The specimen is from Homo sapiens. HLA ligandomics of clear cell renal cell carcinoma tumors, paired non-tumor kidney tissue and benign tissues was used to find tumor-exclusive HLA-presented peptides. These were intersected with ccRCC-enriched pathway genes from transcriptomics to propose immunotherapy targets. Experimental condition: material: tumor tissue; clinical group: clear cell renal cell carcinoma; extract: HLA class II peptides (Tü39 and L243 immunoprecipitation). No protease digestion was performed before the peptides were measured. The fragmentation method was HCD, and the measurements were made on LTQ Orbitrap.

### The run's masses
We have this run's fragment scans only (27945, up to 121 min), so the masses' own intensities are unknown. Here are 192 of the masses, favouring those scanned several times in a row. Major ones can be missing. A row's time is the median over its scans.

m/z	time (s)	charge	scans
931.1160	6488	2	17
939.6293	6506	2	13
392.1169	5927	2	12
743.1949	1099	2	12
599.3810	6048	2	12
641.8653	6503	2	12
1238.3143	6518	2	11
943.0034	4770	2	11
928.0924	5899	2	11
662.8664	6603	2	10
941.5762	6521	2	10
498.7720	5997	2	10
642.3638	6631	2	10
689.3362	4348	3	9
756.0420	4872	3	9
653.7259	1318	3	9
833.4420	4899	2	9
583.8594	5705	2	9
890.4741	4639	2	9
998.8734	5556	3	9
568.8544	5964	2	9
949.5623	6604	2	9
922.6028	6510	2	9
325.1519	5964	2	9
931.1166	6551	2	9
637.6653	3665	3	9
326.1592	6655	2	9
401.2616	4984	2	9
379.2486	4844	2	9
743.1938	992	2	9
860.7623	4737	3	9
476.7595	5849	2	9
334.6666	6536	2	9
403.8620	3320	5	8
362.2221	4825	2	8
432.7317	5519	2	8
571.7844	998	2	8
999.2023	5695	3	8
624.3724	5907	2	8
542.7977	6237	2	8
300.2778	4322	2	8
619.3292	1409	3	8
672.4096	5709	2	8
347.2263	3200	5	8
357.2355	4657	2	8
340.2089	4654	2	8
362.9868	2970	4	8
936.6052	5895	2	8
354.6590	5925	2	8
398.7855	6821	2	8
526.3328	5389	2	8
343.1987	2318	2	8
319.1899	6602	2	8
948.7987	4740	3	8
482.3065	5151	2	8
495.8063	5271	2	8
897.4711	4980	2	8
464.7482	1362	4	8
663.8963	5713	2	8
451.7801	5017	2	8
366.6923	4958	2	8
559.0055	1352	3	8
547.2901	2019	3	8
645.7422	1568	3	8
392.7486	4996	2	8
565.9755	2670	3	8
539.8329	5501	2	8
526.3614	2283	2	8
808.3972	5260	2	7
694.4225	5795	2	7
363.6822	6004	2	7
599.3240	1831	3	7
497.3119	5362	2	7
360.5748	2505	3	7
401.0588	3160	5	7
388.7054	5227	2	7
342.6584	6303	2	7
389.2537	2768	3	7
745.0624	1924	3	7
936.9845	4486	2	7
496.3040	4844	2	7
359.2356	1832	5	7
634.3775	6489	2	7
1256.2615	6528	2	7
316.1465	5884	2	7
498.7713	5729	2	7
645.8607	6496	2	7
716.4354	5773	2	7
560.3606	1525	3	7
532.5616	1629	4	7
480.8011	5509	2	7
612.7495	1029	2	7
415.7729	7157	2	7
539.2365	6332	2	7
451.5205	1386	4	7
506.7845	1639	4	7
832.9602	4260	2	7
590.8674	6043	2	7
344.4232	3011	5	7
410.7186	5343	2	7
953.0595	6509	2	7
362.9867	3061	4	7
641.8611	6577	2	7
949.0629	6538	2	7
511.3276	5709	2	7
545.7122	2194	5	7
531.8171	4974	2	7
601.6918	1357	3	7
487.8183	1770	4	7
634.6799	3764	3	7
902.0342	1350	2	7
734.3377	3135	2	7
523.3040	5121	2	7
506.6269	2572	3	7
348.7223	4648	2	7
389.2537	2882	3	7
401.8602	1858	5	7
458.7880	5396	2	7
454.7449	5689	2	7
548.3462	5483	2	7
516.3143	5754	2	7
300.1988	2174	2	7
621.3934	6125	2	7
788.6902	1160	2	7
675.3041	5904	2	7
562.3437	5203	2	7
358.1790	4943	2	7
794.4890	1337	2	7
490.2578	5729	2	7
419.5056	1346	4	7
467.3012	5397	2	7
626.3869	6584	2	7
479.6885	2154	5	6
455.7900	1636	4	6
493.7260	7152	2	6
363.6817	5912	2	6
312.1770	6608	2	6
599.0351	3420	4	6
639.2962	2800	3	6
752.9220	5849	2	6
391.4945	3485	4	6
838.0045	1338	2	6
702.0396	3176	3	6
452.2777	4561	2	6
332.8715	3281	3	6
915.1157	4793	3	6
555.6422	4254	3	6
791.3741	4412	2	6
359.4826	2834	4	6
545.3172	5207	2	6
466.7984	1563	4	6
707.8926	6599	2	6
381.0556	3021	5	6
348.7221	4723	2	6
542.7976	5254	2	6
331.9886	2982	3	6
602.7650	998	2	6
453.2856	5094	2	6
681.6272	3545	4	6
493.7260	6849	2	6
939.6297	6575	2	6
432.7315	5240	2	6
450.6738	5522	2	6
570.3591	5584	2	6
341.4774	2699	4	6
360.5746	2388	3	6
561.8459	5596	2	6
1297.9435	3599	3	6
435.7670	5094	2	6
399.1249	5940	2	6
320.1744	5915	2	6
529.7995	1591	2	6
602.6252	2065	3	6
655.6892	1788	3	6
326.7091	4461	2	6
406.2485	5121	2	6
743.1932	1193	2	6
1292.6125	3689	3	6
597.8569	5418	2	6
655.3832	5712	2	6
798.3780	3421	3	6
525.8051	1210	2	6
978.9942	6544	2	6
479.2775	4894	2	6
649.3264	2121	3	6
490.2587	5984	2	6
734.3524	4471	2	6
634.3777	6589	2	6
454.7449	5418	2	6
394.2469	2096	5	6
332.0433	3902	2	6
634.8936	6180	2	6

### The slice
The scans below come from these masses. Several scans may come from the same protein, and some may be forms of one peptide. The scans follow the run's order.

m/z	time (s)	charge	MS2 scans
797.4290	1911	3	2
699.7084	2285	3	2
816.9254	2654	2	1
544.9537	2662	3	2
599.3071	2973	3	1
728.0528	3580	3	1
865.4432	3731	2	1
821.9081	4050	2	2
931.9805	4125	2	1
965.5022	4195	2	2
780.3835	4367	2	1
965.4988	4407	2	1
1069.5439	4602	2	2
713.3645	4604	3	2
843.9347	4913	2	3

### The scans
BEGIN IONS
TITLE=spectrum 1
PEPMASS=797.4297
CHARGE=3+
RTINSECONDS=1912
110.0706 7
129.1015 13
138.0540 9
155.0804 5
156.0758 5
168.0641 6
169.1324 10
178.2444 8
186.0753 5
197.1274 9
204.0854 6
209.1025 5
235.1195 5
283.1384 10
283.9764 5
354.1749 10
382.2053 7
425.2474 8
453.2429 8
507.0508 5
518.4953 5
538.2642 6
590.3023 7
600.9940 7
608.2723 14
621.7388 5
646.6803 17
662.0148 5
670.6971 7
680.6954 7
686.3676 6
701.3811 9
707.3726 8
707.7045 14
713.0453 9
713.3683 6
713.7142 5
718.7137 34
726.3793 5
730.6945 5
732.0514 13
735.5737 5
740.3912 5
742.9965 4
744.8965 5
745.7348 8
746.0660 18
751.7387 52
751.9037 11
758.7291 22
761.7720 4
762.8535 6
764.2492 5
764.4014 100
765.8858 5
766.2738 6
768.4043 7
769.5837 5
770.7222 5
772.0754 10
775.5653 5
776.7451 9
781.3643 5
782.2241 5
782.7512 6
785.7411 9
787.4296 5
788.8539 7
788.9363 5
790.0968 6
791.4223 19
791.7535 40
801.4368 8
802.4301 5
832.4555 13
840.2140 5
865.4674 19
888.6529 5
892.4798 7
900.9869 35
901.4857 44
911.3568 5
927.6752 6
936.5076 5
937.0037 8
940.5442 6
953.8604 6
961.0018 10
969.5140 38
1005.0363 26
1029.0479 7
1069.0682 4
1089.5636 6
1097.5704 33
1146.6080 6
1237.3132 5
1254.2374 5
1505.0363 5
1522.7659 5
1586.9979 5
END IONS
Putative peptide: VPGQAHAQVTWHKRGGSLPARH [strong]
From: Basement membrane-specific heparan sulfate proteoglycan core protein (HSPG2, P98160)
Explained peaks: 110.0706 (immonium H), 156.0758 (y1), 169.1324 (a2), 197.1274 (b2), 283.1384 (PGQ internal), 354.1749 (PGQA internal), 382.2053 (b4), 425.2474 (a5), 453.2429 (b5), 590.3023 (b6), 701.3811 (y12(2+)), 713.0453 (y19(3+)), 732.0514 (y20(3+)), 751.9037 (y13(2+)), 764.4014 (y21(3+)), 791.4223 (prec-18(3+)), 791.7535 (prec-17(3+)), 801.4368 (y14(2+)), 865.4674 (y15(2+)), 892.4798 (y16-17(2+)), 900.9869 (y16(2+)), 901.4857 (y16(2+) iso1), 961.0018 (y17-17(2+)), 969.5140 (y17(2+)), 1005.0363 (y18(2+)), 1069.0682 (y19(2+)), 1097.5704 (y20(2+))

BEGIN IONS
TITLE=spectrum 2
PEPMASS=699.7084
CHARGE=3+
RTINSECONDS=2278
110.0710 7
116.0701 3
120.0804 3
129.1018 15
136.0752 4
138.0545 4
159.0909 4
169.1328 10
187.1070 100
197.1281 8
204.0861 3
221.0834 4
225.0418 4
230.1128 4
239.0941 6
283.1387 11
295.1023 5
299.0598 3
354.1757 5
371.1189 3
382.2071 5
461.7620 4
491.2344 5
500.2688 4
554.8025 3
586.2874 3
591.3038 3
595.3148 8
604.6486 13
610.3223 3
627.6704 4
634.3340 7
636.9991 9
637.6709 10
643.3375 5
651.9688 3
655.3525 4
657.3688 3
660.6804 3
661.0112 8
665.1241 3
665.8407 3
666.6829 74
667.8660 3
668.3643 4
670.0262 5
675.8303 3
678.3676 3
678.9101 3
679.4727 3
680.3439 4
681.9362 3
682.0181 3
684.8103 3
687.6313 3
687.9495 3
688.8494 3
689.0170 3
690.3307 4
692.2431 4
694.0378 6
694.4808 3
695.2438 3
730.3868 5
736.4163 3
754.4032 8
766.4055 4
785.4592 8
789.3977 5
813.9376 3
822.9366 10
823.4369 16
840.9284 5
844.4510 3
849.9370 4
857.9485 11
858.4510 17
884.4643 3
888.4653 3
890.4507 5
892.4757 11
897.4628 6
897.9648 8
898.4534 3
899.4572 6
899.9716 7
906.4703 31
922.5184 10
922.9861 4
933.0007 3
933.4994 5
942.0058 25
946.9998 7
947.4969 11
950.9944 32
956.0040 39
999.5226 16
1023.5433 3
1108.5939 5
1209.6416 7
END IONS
Against scan 1, this peptide measures about 293.16 Da lighter. Recurring here: that scan's b2 and b4. Moved by the same mass, divided by the ion's charge: that scan's y12(2+) to 554.8025 (y10(2+) here), y16(2+) to 754.4032 (y14(2+) here), y17(2+) to 822.9366 (y15(2+) here), y18(2+) to 858.4510 (y16(2+) here), y20(2+) to 950.9944 (y18(2+) here).
Putative peptide: VPGQAHAQVTWHKRGGSLPA [very strong]
From: Basement membrane-specific heparan sulfate proteoglycan core protein (HSPG2, P98160)
Explained peaks: 110.0710 (immonium H), 159.0909 (immonium W), 169.1328 (a2), 187.1070 (y2), 197.1281 (b2), 283.1387 (PGQ internal), 354.1757 (PGQA internal), 382.2071 (b4), 461.7620 (y9(2+)), 491.2344 (PGQAH internal), 554.8025 (y10(2+)), 634.3340 (y18(3+)), 657.3688 (y7), 666.6829 (y19(3+)), 754.4032 (y14(2+)), 785.4592 (y8), 789.3977 (b8), 813.9376 (y15-18(2+)), 822.9366 (y15(2+)), 823.4369 (y15(2+) iso1), 849.9370 (y16-17(2+)), 858.4510 (y16(2+)), 888.4653 (b9), 890.4507 (b17-18(2+)), 899.4572 (b17(2+)), 922.5184 (y9), 946.9998 (b18-18(2+)), 947.4969 (b18-17(2+)), 950.9944 (y18(2+)), 956.0040 (b18(2+)), 999.5226 (y19(2+)), 1108.5939 (y10), 1209.6416 (y11)

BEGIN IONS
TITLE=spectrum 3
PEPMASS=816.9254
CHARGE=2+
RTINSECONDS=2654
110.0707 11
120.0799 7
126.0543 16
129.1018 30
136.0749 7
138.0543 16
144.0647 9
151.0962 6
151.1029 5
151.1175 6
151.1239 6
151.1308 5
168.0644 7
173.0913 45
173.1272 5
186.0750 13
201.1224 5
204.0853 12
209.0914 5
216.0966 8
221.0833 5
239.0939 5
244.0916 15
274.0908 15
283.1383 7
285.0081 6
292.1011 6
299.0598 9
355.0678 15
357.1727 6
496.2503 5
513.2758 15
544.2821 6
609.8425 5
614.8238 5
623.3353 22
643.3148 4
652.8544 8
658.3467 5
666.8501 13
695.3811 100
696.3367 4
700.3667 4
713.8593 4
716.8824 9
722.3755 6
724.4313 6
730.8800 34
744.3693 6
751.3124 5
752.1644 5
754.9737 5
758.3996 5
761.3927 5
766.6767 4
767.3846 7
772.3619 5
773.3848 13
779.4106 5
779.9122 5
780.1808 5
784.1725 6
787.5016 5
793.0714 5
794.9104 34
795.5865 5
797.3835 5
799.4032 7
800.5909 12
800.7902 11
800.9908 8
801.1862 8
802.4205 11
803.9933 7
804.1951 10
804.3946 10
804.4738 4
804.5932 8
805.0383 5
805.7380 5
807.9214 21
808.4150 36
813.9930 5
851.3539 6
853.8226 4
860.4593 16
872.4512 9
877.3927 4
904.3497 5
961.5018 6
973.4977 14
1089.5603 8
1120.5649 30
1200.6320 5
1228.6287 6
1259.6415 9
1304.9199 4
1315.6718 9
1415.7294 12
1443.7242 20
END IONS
Putative peptide: GGELRFTVTQRSQPG [very strong]
From: Basement membrane-specific heparan sulfate proteoglycan core protein (HSPG2, P98160)
Explained peaks: 120.0799 (immonium F), 173.0913 (y2), 173.1272 (TV-28 internal), 201.1224 (TV internal), 216.0966 (a3), 244.0916 (b3), 283.1383 (y3-18), 357.1727 (b4), 496.2503 (b5-17), 513.2758 (b5), 544.2821 (y5), 614.8238 (b11-17(2+)), 623.3353 (b11(2+)), 643.3148 (b6-17), 658.3467 (b12-17(2+)), 666.8501 (b12(2+)), 695.3811 (y12(2+)), 722.3755 (b13-17(2+)), 730.8800 (b13(2+)), 744.3693 (b7-17), 761.3927 (b7), 773.3848 (y7), 779.4106 (b14(2+)), 779.9122 (b14(2+) iso1), 807.9214 (prec-18(2+)), 808.4150 (prec-17(2+)), 860.4593 (b8), 872.4512 (y8), 961.5018 (b9), 973.4977 (y9), 1089.5603 (b10), 1120.5649 (y10), 1228.6287 (b11-17), 1259.6415 (y11-17), 1315.6718 (b12-17), 1443.7242 (b13-17)

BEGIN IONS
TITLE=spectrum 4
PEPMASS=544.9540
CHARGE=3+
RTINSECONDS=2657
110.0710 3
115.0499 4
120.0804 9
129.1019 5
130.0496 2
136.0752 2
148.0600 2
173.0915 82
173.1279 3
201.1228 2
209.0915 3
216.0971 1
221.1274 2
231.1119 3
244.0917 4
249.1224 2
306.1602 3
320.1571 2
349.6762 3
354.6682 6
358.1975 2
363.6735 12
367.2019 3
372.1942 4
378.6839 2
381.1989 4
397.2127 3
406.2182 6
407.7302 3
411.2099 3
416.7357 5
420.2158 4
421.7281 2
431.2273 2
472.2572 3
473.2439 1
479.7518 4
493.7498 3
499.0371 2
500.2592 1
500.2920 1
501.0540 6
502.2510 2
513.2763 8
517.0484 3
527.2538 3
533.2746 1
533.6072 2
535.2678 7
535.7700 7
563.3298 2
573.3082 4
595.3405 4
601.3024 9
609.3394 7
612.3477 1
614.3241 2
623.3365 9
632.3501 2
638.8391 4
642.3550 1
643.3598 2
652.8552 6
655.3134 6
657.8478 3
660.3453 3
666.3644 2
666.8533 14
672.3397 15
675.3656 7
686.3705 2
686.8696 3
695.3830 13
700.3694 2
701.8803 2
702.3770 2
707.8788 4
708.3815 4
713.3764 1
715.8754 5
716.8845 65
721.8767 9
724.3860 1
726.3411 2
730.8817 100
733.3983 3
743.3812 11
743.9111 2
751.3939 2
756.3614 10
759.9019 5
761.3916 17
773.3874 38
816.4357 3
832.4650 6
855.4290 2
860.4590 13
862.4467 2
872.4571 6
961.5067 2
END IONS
The same neutral mass as scan 3, at another charge and at about the same time. Shared peaks include that scan's b9, b11(2+), b12(2+), b13(2+), y2, y7, y8 and y12(2+).
Putative peptide: GGELRFTVTQRSQPG [very strong]
From: Basement membrane-specific heparan sulfate proteoglycan core protein (HSPG2, P98160)
Explained peaks: 115.0499 (b2), 120.0804 (immonium F), 173.0915 (y2), 173.1279 (TV-28 internal), 201.1228 (TV internal), 216.0971 (a3), 221.1274 (FT-28 internal), 231.1119 (FT-18 internal), 244.0917 (b3), 249.1224 (FT internal), 372.1942 (b7-18(2+)), 378.6839 (y7-17(2+)), 381.1989 (b7(2+)), 421.7281 (b8-18(2+)), 473.2439 (TQRS internal), 500.2592 (QRSQ internal), 513.2763 (b5), 527.2538 (y5-17), 623.3365 (b11(2+)), 632.3501 (a6), 638.8391 (y11(2+)), 655.3134 (y6-17), 657.8478 (b12-18(2+)), 660.3453 (b6), 666.8533 (b12(2+)), 672.3397 (y6), 686.3705 (y12-18(2+)), 686.8696 (y12-17(2+)), 695.3830 (y12(2+)), 721.8767 (b13-18(2+)), 730.8817 (b13(2+)), 733.3983 (a7), 743.3812 (b7-18), 751.3939 (y13-17(2+)), 756.3614 (y7-17), 759.9019 (y13(2+)), 761.3916 (b7), 773.3874 (y7), 832.4650 (a8), 855.4290 (y8-17), 860.4590 (b8), 872.4571 (y8), 961.5067 (b9)

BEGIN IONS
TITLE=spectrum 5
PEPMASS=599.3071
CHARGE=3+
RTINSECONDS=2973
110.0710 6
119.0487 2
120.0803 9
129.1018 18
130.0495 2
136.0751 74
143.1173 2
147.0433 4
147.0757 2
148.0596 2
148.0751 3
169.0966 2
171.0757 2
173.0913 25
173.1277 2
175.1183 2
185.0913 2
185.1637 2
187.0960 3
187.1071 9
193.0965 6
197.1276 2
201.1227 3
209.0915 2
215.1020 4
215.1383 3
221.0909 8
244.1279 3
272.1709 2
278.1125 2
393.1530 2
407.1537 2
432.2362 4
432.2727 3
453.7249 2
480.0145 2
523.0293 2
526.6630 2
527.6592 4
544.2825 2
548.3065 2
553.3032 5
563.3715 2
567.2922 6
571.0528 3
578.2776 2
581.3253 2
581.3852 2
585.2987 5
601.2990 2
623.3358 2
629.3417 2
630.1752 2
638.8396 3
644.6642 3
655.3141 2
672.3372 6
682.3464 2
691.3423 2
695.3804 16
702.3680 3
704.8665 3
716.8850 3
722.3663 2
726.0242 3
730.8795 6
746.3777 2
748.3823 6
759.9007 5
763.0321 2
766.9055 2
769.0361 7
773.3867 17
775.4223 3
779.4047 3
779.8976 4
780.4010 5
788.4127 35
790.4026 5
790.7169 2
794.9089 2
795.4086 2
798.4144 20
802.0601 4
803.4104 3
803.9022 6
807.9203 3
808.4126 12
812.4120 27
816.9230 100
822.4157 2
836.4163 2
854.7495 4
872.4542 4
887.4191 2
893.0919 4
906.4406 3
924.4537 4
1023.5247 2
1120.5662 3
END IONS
Compared with scan 4, the neutral mass is about 163.06 Da heavier. The peaks in common include scan 4's y2, y6, y7, y8, y11(2+), y12(2+) and y13(2+). Moved by the same mass, divided by the ion's charge: that scan's b2 to 278.1125 (b3 here), b3 to 407.1537 (b4 here), b7 to 924.4537 (b8 here), b8 to 1023.5247 (b9 here), b11(2+) to 704.8665 (b12(2+) here).
Putative peptide: YGGELRFTVTQRSQPG [very strong]
From: Basement membrane-specific heparan sulfate proteoglycan core protein (HSPG2, P98160)
Explained peaks: 120.0803 (immonium F), 136.0751 (immonium Y), 173.0913 (y2), 173.1277 (TV-28 internal), 193.0965 (a2), 201.1227 (TV internal), 221.0909 (b2), 278.1125 (b3), 407.1537 (b4), 453.7249 (b8-18(2+)), 544.2825 (y5), 638.8396 (y11(2+)), 655.3141 (y6-17), 672.3372 (y6), 695.3804 (y12(2+)), 704.8665 (b12(2+)), 748.3823 (b13(2+)), 759.9007 (y13(2+)), 773.3867 (y7), 779.4047 (y14-18(2+)), 779.8976 (y14-17(2+)), 780.4010 (y14-17(2+) iso1), 788.4127 (y14(2+)), 803.4104 (b14-18(2+)), 803.9022 (b14-17(2+)), 807.9203 (y15-18(2+)), 808.4126 (y15-17(2+)), 812.4120 (b14(2+)), 816.9230 (y15(2+)), 872.4542 (y8), 906.4406 (b8-18), 924.4537 (b8), 1023.5247 (b9), 1120.5662 (y10)

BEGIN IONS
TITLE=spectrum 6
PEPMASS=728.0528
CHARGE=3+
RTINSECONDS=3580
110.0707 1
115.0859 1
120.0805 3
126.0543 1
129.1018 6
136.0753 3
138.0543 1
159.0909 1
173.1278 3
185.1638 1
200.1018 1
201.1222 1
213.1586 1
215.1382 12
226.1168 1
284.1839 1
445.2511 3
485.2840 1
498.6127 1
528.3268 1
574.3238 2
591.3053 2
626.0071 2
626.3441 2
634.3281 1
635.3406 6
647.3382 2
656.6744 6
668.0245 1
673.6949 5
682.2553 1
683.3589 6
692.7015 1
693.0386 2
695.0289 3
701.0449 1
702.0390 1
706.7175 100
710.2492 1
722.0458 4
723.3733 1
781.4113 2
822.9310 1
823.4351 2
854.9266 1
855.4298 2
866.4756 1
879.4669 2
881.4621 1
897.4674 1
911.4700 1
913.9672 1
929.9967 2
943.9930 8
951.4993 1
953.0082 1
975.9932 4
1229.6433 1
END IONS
Putative peptide: SLRYNVRYELARGM[+15.9949]LEPV [strong]
From: Basement membrane-specific heparan sulfate proteoglycan core protein (HSPG2, P98160)
Explained peaks: 136.0753 (immonium Y), 173.1278 (a2), 201.1222 (b2), 215.1382 (y2), 445.2511 (b7(2+)), 591.3053 (b9(2+)), 634.3281 (b5), 683.3589 (b11(2+)), 706.7175 (prec-64(3+)), 722.0458 (prec-18(3+)), 781.4113 (b13-17(2+)), 822.9310 (y14-18(2+)), 823.4351 (y14-18(2+) iso1), 854.9266 (b14-17(2+)), 855.4298 (b14-17(2+) iso1), 911.4700 (b15-17(2+)), 975.9932 (b16-17(2+)), 1229.6433 (y11-64)

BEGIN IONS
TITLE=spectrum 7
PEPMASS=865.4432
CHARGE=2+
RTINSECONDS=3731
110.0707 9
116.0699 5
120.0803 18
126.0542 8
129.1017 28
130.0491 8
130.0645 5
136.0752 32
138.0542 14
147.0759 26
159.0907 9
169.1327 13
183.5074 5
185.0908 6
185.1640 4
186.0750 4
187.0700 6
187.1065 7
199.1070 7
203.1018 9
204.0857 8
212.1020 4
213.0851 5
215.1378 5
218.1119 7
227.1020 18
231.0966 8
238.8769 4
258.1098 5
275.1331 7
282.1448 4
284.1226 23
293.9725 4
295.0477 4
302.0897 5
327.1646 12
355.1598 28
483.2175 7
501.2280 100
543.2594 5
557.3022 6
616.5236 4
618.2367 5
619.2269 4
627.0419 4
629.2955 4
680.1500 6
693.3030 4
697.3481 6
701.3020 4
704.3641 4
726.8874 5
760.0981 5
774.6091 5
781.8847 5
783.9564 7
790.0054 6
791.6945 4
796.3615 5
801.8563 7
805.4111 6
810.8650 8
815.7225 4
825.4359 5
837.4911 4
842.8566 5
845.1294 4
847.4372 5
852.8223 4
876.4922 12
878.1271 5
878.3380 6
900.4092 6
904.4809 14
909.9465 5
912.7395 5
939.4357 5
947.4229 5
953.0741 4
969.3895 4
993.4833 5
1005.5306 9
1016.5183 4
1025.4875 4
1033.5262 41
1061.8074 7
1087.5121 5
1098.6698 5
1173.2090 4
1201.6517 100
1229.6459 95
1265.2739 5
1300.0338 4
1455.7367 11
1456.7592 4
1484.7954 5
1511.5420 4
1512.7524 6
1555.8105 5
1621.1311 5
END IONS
Putative peptide: RLTGEFTVEPVPEGAQ [very strong]
From: Basement membrane-specific heparan sulfate proteoglycan core protein (HSPG2, P98160)
Explained peaks: 120.0803 (immonium F), 130.0491 (y1-17), 147.0759 (y1), 218.1119 (y2), 258.1098 (y3-17), 275.1331 (y3), 284.1226 (PEG internal), 355.1598 (PEGA internal), 483.2175 (y5-18), 501.2280 (y5), 557.3022 (b5), 697.3481 (y7), 704.3641 (b6), 805.4111 (b7), 876.4922 (a8), 904.4809 (b8), 1005.5306 (a9), 1033.5262 (b9), 1201.6517 (a11), 1229.6459 (b11), 1455.7367 (b13), 1512.7524 (b14)

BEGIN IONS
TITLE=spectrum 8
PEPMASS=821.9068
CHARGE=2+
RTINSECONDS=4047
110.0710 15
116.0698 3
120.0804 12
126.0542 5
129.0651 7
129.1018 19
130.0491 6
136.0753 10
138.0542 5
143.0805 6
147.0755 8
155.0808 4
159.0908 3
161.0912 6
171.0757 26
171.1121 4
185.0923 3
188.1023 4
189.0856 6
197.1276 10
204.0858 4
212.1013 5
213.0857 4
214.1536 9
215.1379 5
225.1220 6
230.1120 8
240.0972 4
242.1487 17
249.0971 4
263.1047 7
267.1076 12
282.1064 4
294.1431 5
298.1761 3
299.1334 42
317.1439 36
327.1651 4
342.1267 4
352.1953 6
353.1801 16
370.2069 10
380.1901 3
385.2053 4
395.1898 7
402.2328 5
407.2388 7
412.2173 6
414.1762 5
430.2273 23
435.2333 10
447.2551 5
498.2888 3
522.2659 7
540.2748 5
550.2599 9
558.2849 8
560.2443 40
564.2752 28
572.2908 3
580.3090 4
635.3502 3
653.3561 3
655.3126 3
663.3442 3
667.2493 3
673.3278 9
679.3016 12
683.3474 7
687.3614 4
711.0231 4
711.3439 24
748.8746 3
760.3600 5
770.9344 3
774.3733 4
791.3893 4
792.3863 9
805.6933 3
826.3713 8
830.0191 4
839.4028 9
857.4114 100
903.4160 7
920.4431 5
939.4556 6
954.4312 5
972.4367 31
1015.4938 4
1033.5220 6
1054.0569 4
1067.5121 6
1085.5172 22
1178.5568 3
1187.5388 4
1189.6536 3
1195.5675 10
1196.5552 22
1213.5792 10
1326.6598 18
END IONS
Putative peptide: STQLQIDPSLHEFQ [very strong]
From: Basement membrane-specific heparan sulfate proteoglycan core protein (HSPG2, P98160)
Explained peaks: 110.0710 (immonium H), 120.0804 (immonium F), 129.0651 (y1-18), 130.0491 (y1-17), 147.0755 (y1), 161.0912 (a2), 171.0757 (b2-18), 185.0923 (PS internal), 189.0856 (b2), 212.1013 (TQ-18 internal), 213.0857 (DP internal), 214.1536 (QL-28 internal), 230.1120 (TQ internal), 242.1487 (QL internal), 249.0971 (HE-18 internal), 267.1076 (HE internal), 294.1431 (y2), 298.1761 (PSL internal), 299.1334 (b3-18), 317.1439 (b3), 370.2069 (QLQ internal), 380.1901 (LHE internal), 402.2328 (a4), 412.2173 (b4-18), 414.1762 (HEF internal), 430.2273 (b4), 435.2333 (PSLH internal), 540.2748 (b5-18), 558.2849 (b5), 560.2443 (y4), 564.2752 (PSLHE internal), 653.3561 (b6-18), 655.3126 (y5-18), 673.3278 (y5), 711.3439 (PSLHEF internal), 748.8746 (b13(2+)), 760.3600 (y6), 839.4028 (y7-18), 857.4114 (y7), 954.4312 (y8-18), 972.4367 (y8), 1067.5121 (y9-18), 1085.5172 (y9), 1195.5675 (y10-18), 1196.5552 (y10-17), 1213.5792 (y10), 1326.6598 (y11)

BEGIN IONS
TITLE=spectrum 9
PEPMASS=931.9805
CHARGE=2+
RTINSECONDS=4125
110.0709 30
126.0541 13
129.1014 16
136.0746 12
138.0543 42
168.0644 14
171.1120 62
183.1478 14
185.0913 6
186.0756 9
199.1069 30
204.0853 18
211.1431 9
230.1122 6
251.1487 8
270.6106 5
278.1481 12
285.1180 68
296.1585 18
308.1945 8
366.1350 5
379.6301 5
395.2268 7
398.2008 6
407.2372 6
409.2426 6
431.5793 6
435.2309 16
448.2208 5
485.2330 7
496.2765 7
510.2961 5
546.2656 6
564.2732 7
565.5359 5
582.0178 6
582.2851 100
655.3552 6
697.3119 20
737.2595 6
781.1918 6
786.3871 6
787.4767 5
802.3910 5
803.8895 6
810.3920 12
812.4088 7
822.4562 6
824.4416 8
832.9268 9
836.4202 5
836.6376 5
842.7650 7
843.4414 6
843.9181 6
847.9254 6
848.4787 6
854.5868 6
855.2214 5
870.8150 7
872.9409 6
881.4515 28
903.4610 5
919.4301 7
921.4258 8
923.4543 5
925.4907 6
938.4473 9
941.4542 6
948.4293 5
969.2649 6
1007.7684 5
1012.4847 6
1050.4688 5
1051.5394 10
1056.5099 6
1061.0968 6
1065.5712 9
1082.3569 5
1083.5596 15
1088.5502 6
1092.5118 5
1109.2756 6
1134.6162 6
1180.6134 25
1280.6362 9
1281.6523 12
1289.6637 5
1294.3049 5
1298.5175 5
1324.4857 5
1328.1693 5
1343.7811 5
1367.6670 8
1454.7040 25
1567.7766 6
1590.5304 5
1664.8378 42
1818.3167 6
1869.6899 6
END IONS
Putative peptide: TPPLSSTQLQIDPSLHE [very strong]
From: Basement membrane-specific heparan sulfate proteoglycan core protein (HSPG2, P98160)
Explained peaks: 110.0709 (immonium H), 171.1120 (a2), 183.1478 (PL-28 internal), 185.0913 (PS internal), 199.1069 (b2), 211.1431 (PL internal), 230.1122 (TQ internal), 251.1487 (LH internal), 278.1481 (b3-18), 285.1180 (y2), 296.1585 (b3), 308.1945 (PPL internal), 395.2268 (PPLS internal), 398.2008 (y3), 409.2426 (b4), 435.2309 (PSLH internal), 485.2330 (y4), 496.2765 (b5), 564.2732 (y5-18), 582.2851 (y5), 697.3119 (y6), 810.3920 (y7), 812.4088 (b8), 832.9268 (y15(2+)), 872.9409 (y16-17(2+)), 881.4515 (y16(2+)), 921.4258 (y8-17), 923.4543 (prec-17(2+)), 925.4907 (b9), 938.4473 (y8), 1051.5394 (y9), 1280.6362 (y11), 1281.6523 (b12), 1367.6670 (y12), 1454.7040 (y13), 1567.7766 (y14), 1664.8378 (y15)

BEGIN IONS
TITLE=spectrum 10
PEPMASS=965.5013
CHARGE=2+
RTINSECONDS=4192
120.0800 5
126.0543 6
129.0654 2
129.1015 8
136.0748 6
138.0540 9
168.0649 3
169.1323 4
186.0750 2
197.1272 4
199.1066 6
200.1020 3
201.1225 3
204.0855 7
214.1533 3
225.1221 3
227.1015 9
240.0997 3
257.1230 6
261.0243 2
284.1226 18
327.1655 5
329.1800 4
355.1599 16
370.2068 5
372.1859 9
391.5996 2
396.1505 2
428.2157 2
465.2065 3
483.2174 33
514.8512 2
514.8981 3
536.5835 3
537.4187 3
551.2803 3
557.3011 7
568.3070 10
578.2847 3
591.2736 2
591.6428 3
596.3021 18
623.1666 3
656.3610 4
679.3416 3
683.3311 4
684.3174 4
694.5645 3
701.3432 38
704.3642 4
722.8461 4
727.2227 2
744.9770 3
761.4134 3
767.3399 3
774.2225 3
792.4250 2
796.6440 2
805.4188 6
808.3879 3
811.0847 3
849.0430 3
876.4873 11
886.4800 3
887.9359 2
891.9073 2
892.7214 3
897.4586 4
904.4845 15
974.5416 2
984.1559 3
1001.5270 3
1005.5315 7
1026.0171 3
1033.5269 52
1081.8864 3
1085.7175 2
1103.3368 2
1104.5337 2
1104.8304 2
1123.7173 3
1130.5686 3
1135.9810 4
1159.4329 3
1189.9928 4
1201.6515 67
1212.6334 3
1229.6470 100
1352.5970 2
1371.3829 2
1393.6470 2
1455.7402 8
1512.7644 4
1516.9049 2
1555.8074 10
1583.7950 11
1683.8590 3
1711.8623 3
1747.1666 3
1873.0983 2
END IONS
Compared with scan 7, this peptide measures about 200.12 Da heavier. Shared peaks include scan 7's b5, b6, b7, b8, b9, b11, b13 and b14. Shifted by that mass: that scan's y5 to 701.3432 (y7 here), y7 to 897.4586 (y9 here).
Putative peptide: RLTGEFTVEPVPEGAQLS [very strong]
From: Basement membrane-specific heparan sulfate proteoglycan core protein (HSPG2, P98160)
Explained peaks: 120.0800 (immonium F), 201.1225 (y2-18), 257.1230 (GAQ internal), 284.1226 (PEG internal), 329.1800 (y3-18), 355.1599 (PEGA internal), 370.2068 (GAQL internal), 483.2174 (PEGAQ internal), 551.2803 (PVPEGA internal), 557.3011 (b5), 596.3021 (PEGAQL internal), 683.3311 (y7-18), 684.3174 (y7-17), 701.3432 (y7), 704.3642 (b6), 805.4188 (b7), 876.4873 (a8), 886.4800 (b8-18), 897.4586 (y9), 904.4845 (b8), 1005.5315 (a9), 1033.5269 (b9), 1130.5686 (b10), 1201.6515 (a11), 1229.6470 (b11), 1455.7402 (b13), 1512.7644 (b14), 1555.8074 (a15), 1583.7950 (b15), 1683.8590 (a16), 1711.8623 (b16)

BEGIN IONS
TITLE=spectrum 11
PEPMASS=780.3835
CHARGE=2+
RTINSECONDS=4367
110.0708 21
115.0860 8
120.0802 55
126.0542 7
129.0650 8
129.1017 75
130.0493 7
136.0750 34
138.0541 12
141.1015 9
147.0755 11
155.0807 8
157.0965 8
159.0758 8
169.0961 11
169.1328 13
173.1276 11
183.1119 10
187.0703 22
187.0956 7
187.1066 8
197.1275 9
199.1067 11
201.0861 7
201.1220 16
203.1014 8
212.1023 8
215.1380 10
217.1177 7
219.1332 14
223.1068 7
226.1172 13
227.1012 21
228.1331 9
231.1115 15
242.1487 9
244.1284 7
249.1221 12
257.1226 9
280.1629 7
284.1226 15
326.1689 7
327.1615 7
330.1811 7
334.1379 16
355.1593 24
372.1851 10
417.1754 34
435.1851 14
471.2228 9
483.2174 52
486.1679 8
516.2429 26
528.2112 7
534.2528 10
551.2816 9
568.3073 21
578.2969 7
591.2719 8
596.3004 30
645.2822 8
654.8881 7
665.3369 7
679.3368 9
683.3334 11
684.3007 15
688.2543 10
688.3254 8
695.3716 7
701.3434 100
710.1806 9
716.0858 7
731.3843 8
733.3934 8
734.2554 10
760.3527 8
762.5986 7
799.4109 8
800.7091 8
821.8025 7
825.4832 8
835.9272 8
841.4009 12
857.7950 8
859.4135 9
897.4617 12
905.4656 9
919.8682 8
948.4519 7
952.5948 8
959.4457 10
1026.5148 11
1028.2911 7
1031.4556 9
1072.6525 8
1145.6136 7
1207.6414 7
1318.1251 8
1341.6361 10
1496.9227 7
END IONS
Compared with scan 10, the neutral mass is about 370.24 Da lighter. Shared peaks include scan 10's y7 and y9. Shifted by that mass: that scan's b5 to 187.0703 (b2 here), b6 to 334.1379 (b3 here), b7 to 435.1851 (b4 here), b8 to 534.2528 (b5 here), b11 to 859.4135 (b8 here).
Putative peptide: GEFTVEPVPEGAQLS [very strong]
From: Basement membrane-specific heparan sulfate proteoglycan core protein (HSPG2, P98160)
Explained peaks: 120.0802 (immonium F), 159.0758 (a2), 187.0703 (b2), 201.1220 (y2-18), 219.1332 (y2), 257.1226 (GAQ internal), 284.1226 (PEG internal), 326.1689 (VEP internal), 334.1379 (b3), 355.1593 (PEGA internal), 417.1754 (b4-18), 435.1851 (b4), 483.2174 (PEGAQ internal), 516.2429 (b5-18), 534.2528 (b5), 551.2816 (PVPEGA internal), 596.3004 (PEGAQL internal), 645.2822 (b6-18), 683.3334 (y7-18), 701.3434 (y7), 760.3527 (b7), 841.4009 (b8-18), 859.4135 (b8), 897.4617 (y9), 1341.6361 (b13)

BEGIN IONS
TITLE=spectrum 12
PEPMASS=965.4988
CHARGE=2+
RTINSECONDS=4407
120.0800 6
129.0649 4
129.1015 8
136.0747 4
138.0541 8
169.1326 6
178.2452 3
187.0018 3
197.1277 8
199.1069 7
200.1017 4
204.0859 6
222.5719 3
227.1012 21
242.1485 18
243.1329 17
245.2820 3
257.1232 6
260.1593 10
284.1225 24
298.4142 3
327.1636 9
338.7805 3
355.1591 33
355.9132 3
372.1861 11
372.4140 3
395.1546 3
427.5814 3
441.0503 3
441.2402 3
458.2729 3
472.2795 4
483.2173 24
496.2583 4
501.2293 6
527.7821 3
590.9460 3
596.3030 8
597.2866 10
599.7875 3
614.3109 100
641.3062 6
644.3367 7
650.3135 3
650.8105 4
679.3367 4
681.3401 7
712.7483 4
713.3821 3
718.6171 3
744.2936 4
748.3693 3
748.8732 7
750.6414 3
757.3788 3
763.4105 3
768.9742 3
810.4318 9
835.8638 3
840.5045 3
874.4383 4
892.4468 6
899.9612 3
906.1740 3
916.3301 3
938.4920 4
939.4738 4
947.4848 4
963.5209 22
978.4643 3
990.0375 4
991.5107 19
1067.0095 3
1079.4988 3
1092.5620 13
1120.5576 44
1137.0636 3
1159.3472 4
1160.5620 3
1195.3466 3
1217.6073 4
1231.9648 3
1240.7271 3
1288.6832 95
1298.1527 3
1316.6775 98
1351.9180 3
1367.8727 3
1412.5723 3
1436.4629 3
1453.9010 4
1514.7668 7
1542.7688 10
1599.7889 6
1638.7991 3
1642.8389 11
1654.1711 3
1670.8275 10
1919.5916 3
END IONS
Putative peptide: SRLTGEFTVEPVPEGAQL [very strong]
From: Basement membrane-specific heparan sulfate proteoglycan core protein (HSPG2, P98160)
Explained peaks: 120.0800 (immonium F), 129.0649 (GA internal), 169.1326 (PV-28 internal), 197.1277 (PV internal), 199.1069 (EP-28 internal), 200.1017 (AQ internal), 227.1012 (EP internal), 242.1485 (y2-18), 243.1329 (y2-17), 257.1232 (GAQ internal), 260.1593 (y2), 284.1225 (PEG internal), 355.1591 (PEGA internal), 441.2402 (b4-17), 458.2729 (b4), 483.2173 (PEGAQ internal), 496.2583 (b9(2+)), 596.3030 (y6-18), 597.2866 (y6-17), 614.3109 (y6), 644.3367 (b6), 713.3821 (y7), 810.4318 (y8), 874.4383 (b8-18), 892.4468 (b8), 939.4738 (y9), 963.5209 (a9), 991.5107 (b9), 1092.5620 (a10), 1120.5576 (b10), 1217.6073 (b11), 1288.6832 (a12), 1316.6775 (b12), 1514.7668 (a14), 1542.7688 (b14), 1599.7889 (b15), 1642.8389 (a16), 1670.8275 (b16)

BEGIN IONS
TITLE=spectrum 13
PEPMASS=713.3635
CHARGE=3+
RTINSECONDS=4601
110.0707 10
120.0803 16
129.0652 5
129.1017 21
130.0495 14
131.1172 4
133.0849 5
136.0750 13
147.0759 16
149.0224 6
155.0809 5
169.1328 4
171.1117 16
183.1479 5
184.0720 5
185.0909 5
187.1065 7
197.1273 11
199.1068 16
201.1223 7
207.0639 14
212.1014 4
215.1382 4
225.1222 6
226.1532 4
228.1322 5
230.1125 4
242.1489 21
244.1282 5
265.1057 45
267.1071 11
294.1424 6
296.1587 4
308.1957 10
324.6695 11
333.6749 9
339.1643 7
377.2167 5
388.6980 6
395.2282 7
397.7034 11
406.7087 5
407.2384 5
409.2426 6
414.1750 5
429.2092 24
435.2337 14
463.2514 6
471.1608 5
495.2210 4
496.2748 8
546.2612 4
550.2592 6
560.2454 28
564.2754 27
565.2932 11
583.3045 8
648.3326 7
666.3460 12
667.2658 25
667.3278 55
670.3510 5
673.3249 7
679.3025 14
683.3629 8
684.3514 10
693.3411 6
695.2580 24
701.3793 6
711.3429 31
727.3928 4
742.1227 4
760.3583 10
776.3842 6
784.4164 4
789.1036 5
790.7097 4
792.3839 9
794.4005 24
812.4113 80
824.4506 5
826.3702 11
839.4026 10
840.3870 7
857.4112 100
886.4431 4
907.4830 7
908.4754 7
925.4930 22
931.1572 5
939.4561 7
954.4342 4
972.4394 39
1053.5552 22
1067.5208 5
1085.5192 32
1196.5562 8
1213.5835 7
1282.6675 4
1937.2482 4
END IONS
Relative to scan 9, this peptide measures about 275.12 Da heavier. Recurring here: scan 9's b2, b3, b4, b5, b8 and b9. Moved by the same mass: scan 9's y2 to 560.2454 (y4 here), y3 to 673.3249 (y5 here), y4 to 760.3583 (y6 here), y5 to 857.4112 (y7 here), y6 to 972.4394 (y8 here).
Putative peptide: TPPLSSTQLQIDPSLHEFQ [very strong]
From: Basement membrane-specific heparan sulfate proteoglycan core protein (HSPG2, P98160)
Explained peaks: 110.0707 (immonium H), 120.0803 (immonium F), 129.0652 (y1-18), 130.0495 (y1-17), 147.0759 (y1), 171.1117 (a2), 185.0909 (PS internal), 199.1068 (b2), 201.1223 (LS internal), 212.1014 (TQ-18 internal), 230.1125 (TQ internal), 242.1489 (QL internal), 267.1071 (HE internal), 294.1424 (y2), 296.1587 (b3), 308.1957 (PPL internal), 395.2282 (PPLS internal), 409.2426 (b4), 414.1750 (HEF internal), 429.2092 (y7(2+)), 435.2337 (PSLH internal), 496.2748 (b5), 560.2454 (y4), 564.2754 (PSLHE internal), 565.2932 (b6-18), 583.3045 (b6), 666.3460 (b7-18), 673.3249 (y5), 684.3514 (b7), 711.3429 (PSLHEF internal), 760.3583 (y6), 784.4164 (a8), 794.4005 (b8-18), 812.4113 (b8), 839.4026 (y7-18), 840.3870 (y7-17), 857.4112 (y7), 907.4830 (b9-18), 908.4754 (b9-17), 925.4930 (b9), 954.4342 (y8-18), 972.4394 (y8), 1053.5552 (b10), 1067.5208 (y9-18), 1085.5192 (y9), 1196.5562 (y10-17), 1213.5835 (y10)

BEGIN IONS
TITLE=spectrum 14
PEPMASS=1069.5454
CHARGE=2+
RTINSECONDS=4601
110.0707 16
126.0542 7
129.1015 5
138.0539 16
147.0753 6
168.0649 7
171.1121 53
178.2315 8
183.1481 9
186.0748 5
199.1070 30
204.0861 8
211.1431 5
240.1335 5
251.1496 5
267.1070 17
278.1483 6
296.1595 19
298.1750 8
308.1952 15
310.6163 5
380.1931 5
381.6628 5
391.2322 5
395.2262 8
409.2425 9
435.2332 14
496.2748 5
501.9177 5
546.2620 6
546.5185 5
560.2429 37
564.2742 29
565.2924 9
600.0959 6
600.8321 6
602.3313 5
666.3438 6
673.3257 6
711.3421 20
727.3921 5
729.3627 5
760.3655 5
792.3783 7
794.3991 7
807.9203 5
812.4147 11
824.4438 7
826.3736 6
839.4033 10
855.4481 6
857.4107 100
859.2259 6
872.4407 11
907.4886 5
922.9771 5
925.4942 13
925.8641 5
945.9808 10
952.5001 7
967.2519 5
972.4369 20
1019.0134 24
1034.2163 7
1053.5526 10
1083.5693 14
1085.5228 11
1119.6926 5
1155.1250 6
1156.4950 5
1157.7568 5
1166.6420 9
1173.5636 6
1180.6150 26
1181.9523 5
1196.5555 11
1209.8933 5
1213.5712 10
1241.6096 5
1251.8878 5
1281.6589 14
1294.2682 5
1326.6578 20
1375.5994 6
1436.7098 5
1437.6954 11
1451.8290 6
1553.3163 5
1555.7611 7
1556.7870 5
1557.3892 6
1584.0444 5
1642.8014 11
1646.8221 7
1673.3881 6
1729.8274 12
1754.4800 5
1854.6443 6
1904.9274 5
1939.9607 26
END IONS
Same neutral mass as scan 13, at another charge and at about the same time. Recurring here: scan 13's y1, y4, y5, y6, y7, y8, y9 and y10.
Putative peptide: TPPLSSTQLQIDPSLHEFQ [very strong]
From: Basement membrane-specific heparan sulfate proteoglycan core protein (HSPG2, P98160)
Explained peaks: 110.0707 (immonium H), 147.0753 (y1), 171.1121 (a2), 183.1481 (PL-28 internal), 199.1070 (b2), 211.1431 (PL internal), 251.1496 (LH internal), 267.1070 (HE internal), 278.1483 (b3-18), 296.1595 (b3), 298.1750 (PLS internal), 308.1952 (PPL internal), 380.1931 (LHE internal), 391.2322 (b4-18), 395.2262 (PPLS internal), 409.2425 (b4), 435.2332 (PSLH internal), 496.2748 (b5), 560.2429 (y4), 564.2742 (PSLHE internal), 565.2924 (b6-18), 666.3438 (b7-18), 673.3257 (y5), 711.3421 (PSLHEF internal), 760.3655 (y6), 794.3991 (b8-18), 812.4147 (b8), 839.4033 (y7-18), 857.4107 (y7), 907.4886 (b9-18), 922.9771 (b17(2+)), 925.4942 (b9), 972.4369 (y8), 1019.0134 (y18(2+)), 1053.5526 (b10), 1085.5228 (y9), 1166.6420 (b11), 1196.5555 (y10-17), 1213.5712 (y10), 1281.6589 (b12), 1326.6578 (y11), 1436.7098 (y12-18), 1437.6954 (y12-17), 1555.7611 (y13), 1642.8014 (y14), 1729.8274 (y15), 1939.9607 (y17)

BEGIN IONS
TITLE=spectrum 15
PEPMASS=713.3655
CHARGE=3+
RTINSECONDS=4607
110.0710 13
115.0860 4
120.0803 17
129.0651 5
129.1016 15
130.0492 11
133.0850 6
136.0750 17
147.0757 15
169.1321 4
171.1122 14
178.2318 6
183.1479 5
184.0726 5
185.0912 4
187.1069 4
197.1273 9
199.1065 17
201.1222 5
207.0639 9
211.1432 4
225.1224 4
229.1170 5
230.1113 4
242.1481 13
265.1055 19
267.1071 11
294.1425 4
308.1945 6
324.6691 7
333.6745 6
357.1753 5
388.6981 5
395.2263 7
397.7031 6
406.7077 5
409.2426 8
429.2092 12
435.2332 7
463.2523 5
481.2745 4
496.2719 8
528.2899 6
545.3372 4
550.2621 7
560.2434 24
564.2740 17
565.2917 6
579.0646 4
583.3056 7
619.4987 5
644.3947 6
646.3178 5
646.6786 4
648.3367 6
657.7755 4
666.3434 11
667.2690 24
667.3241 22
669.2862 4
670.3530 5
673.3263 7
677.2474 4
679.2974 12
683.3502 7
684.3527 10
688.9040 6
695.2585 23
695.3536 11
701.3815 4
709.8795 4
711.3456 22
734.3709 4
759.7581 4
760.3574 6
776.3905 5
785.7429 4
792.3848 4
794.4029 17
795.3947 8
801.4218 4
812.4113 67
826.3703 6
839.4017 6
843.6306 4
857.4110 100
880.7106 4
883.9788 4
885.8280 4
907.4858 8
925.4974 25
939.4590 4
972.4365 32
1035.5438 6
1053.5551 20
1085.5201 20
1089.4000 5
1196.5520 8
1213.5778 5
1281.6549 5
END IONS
The same neutral mass as scan 14, at another charge and at about the same time. Shared peaks include that scan's y1, y4, y5, y6, y7, y8, y9 and y10.
Putative peptide: TPPLSSTQLQIDPSLHEFQ [very strong]
From: Basement membrane-specific heparan sulfate proteoglycan core protein (HSPG2, P98160)
Explained peaks: 110.0710 (immonium H), 120.0803 (immonium F), 129.0651 (y1-18), 130.0492 (y1-17), 147.0757 (y1), 171.1122 (a2), 183.1479 (PL-28 internal), 185.0912 (PS internal), 199.1065 (b2), 201.1222 (LS internal), 211.1432 (PL internal), 229.1170 (ID internal), 230.1113 (TQ internal), 242.1481 (QL internal), 267.1071 (HE internal), 294.1425 (y2), 308.1945 (PPL internal), 357.1753 (QID internal), 395.2263 (PPLS internal), 409.2426 (b4), 429.2092 (y7(2+)), 435.2332 (PSLH internal), 496.2719 (b5), 560.2434 (y4), 564.2740 (PSLHE internal), 565.2917 (b6-18), 583.3056 (b6), 666.3434 (b7-18), 673.3263 (y5), 684.3527 (b7), 711.3456 (PSLHEF internal), 760.3574 (y6), 794.4029 (b8-18), 812.4113 (b8), 839.4017 (y7-18), 857.4110 (y7), 907.4858 (b9-18), 925.4974 (b9), 972.4365 (y8), 1035.5438 (b10-18), 1053.5551 (b10), 1085.5201 (y9), 1196.5520 (y10-17), 1213.5778 (y10), 1281.6549 (b12)

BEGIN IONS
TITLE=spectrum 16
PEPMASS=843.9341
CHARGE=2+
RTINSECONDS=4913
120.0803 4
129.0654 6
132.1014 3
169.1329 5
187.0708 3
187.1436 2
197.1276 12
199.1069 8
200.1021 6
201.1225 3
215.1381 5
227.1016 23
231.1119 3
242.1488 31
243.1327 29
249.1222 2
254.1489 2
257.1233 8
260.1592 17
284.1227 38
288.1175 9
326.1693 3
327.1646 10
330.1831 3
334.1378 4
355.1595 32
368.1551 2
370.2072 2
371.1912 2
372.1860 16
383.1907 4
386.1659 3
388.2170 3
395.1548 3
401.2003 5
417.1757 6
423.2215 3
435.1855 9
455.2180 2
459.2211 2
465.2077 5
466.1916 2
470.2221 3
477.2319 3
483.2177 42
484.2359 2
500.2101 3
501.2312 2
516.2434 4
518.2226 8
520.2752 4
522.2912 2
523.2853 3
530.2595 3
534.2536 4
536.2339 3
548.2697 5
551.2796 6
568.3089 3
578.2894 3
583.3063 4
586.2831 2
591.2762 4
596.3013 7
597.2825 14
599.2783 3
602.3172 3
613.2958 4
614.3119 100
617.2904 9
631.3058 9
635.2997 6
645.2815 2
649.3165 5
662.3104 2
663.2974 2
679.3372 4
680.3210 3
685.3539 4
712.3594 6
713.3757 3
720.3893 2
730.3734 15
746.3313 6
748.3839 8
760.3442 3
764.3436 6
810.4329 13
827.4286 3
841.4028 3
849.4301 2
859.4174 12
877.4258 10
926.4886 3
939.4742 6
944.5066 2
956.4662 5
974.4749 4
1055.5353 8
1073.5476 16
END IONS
Against scan 12, the neutral mass is about 243.13 Da lighter. Recurring here: that scan's y2, y6, y7, y8 and y9. Shifted by that mass: scan 12's b4 to 215.1381 (b2 here), b6 to 401.2003 (b4 here), b8 to 649.3165 (b6 here), b9 to 748.3839 (b7 here), b10 to 877.4258 (b8 here).
Putative peptide: LTGEFTVEPVPEGAQL [very strong]
From: Basement membrane-specific heparan sulfate proteoglycan core protein (HSPG2, P98160)
Explained peaks: 120.0803 (immonium F), 129.0654 (GA internal), 132.1014 (y1), 187.0708 (GE internal), 187.1436 (a2), 197.1276 (b2-18), 199.1069 (EP-28 internal), 200.1021 (AQ internal), 201.1225 (TV internal), 215.1381 (b2), 227.1016 (EP internal), 231.1119 (FT-18 internal), 242.1488 (y2-18), 243.1327 (y2-17), 249.1222 (FT internal), 254.1489 (b3-18), 257.1233 (GAQ internal), 260.1592 (y2), 284.1227 (PEG internal), 288.1175 (TGE internal), 326.1693 (VEP internal), 334.1378 (GEF internal), 355.1595 (PEGA internal), 370.2072 (y4-18), 371.1912 (y4-17), 383.1907 (b4-18), 386.1659 (EGAQ internal), 388.2170 (y4), 401.2003 (b4), 423.2215 (EPVP internal), 435.1855 (TGEF internal), 477.2319 (EFTV internal), 483.2177 (PEGAQ internal), 520.2752 (a5), 530.2595 (b5-18), 548.2697 (b5), 551.2796 (PVPEGA internal), 596.3013 (y6-18), 597.2825 (y6-17), 614.3119 (y6), 631.3058 (b6-18), 649.3165 (b6), 713.3757 (y7), 720.3893 (a7), 730.3734 (b7-18), 748.3839 (b7), 810.4329 (y8), 849.4301 (a8), 859.4174 (b8-18), 877.4258 (b8), 939.4742 (y9), 956.4662 (b9-18), 974.4749 (b9), 1055.5353 (b10-18), 1073.5476 (b10)

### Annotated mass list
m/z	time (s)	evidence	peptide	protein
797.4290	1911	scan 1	VPGQAHAQVTWHKRGGSLPARH	HSPG2
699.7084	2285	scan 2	VPGQAHAQVTWHKRGGSLPA	HSPG2
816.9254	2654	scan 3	GGELRFTVTQRSQPG	HSPG2
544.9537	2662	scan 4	GGELRFTVTQRSQPG	HSPG2
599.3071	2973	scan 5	YGGELRFTVTQRSQPG	HSPG2
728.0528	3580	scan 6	SLRYNVRYELARGM[+15.9949]LEPV	HSPG2
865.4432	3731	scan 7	RLTGEFTVEPVPEGAQ	HSPG2
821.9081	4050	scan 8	STQLQIDPSLHEFQ	HSPG2
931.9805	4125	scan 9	TPPLSSTQLQIDPSLHE	HSPG2
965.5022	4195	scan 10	RLTGEFTVEPVPEGAQLS	HSPG2
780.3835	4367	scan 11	GEFTVEPVPEGAQLS	HSPG2
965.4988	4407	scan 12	SRLTGEFTVEPVPEGAQL	HSPG2
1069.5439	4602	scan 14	TPPLSSTQLQIDPSLHEFQ	HSPG2
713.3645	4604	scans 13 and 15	TPPLSSTQLQIDPSLHEFQ	HSPG2
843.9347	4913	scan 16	LTGEFTVEPVPEGAQL	HSPG2

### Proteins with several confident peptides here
- Scans 1, 2, 3, 4, 5, 6, 7, 8, 9, 10, 11, 12, 13, 14, 15 and 16: 13 peptides of Basement membrane-specific heparan sulfate proteoglycan core protein (HSPG2, P98160). These scans cover residues 563-581, 613-630, 1005-1020, 1365-1383 and 2175-2196 of its 4391 residues.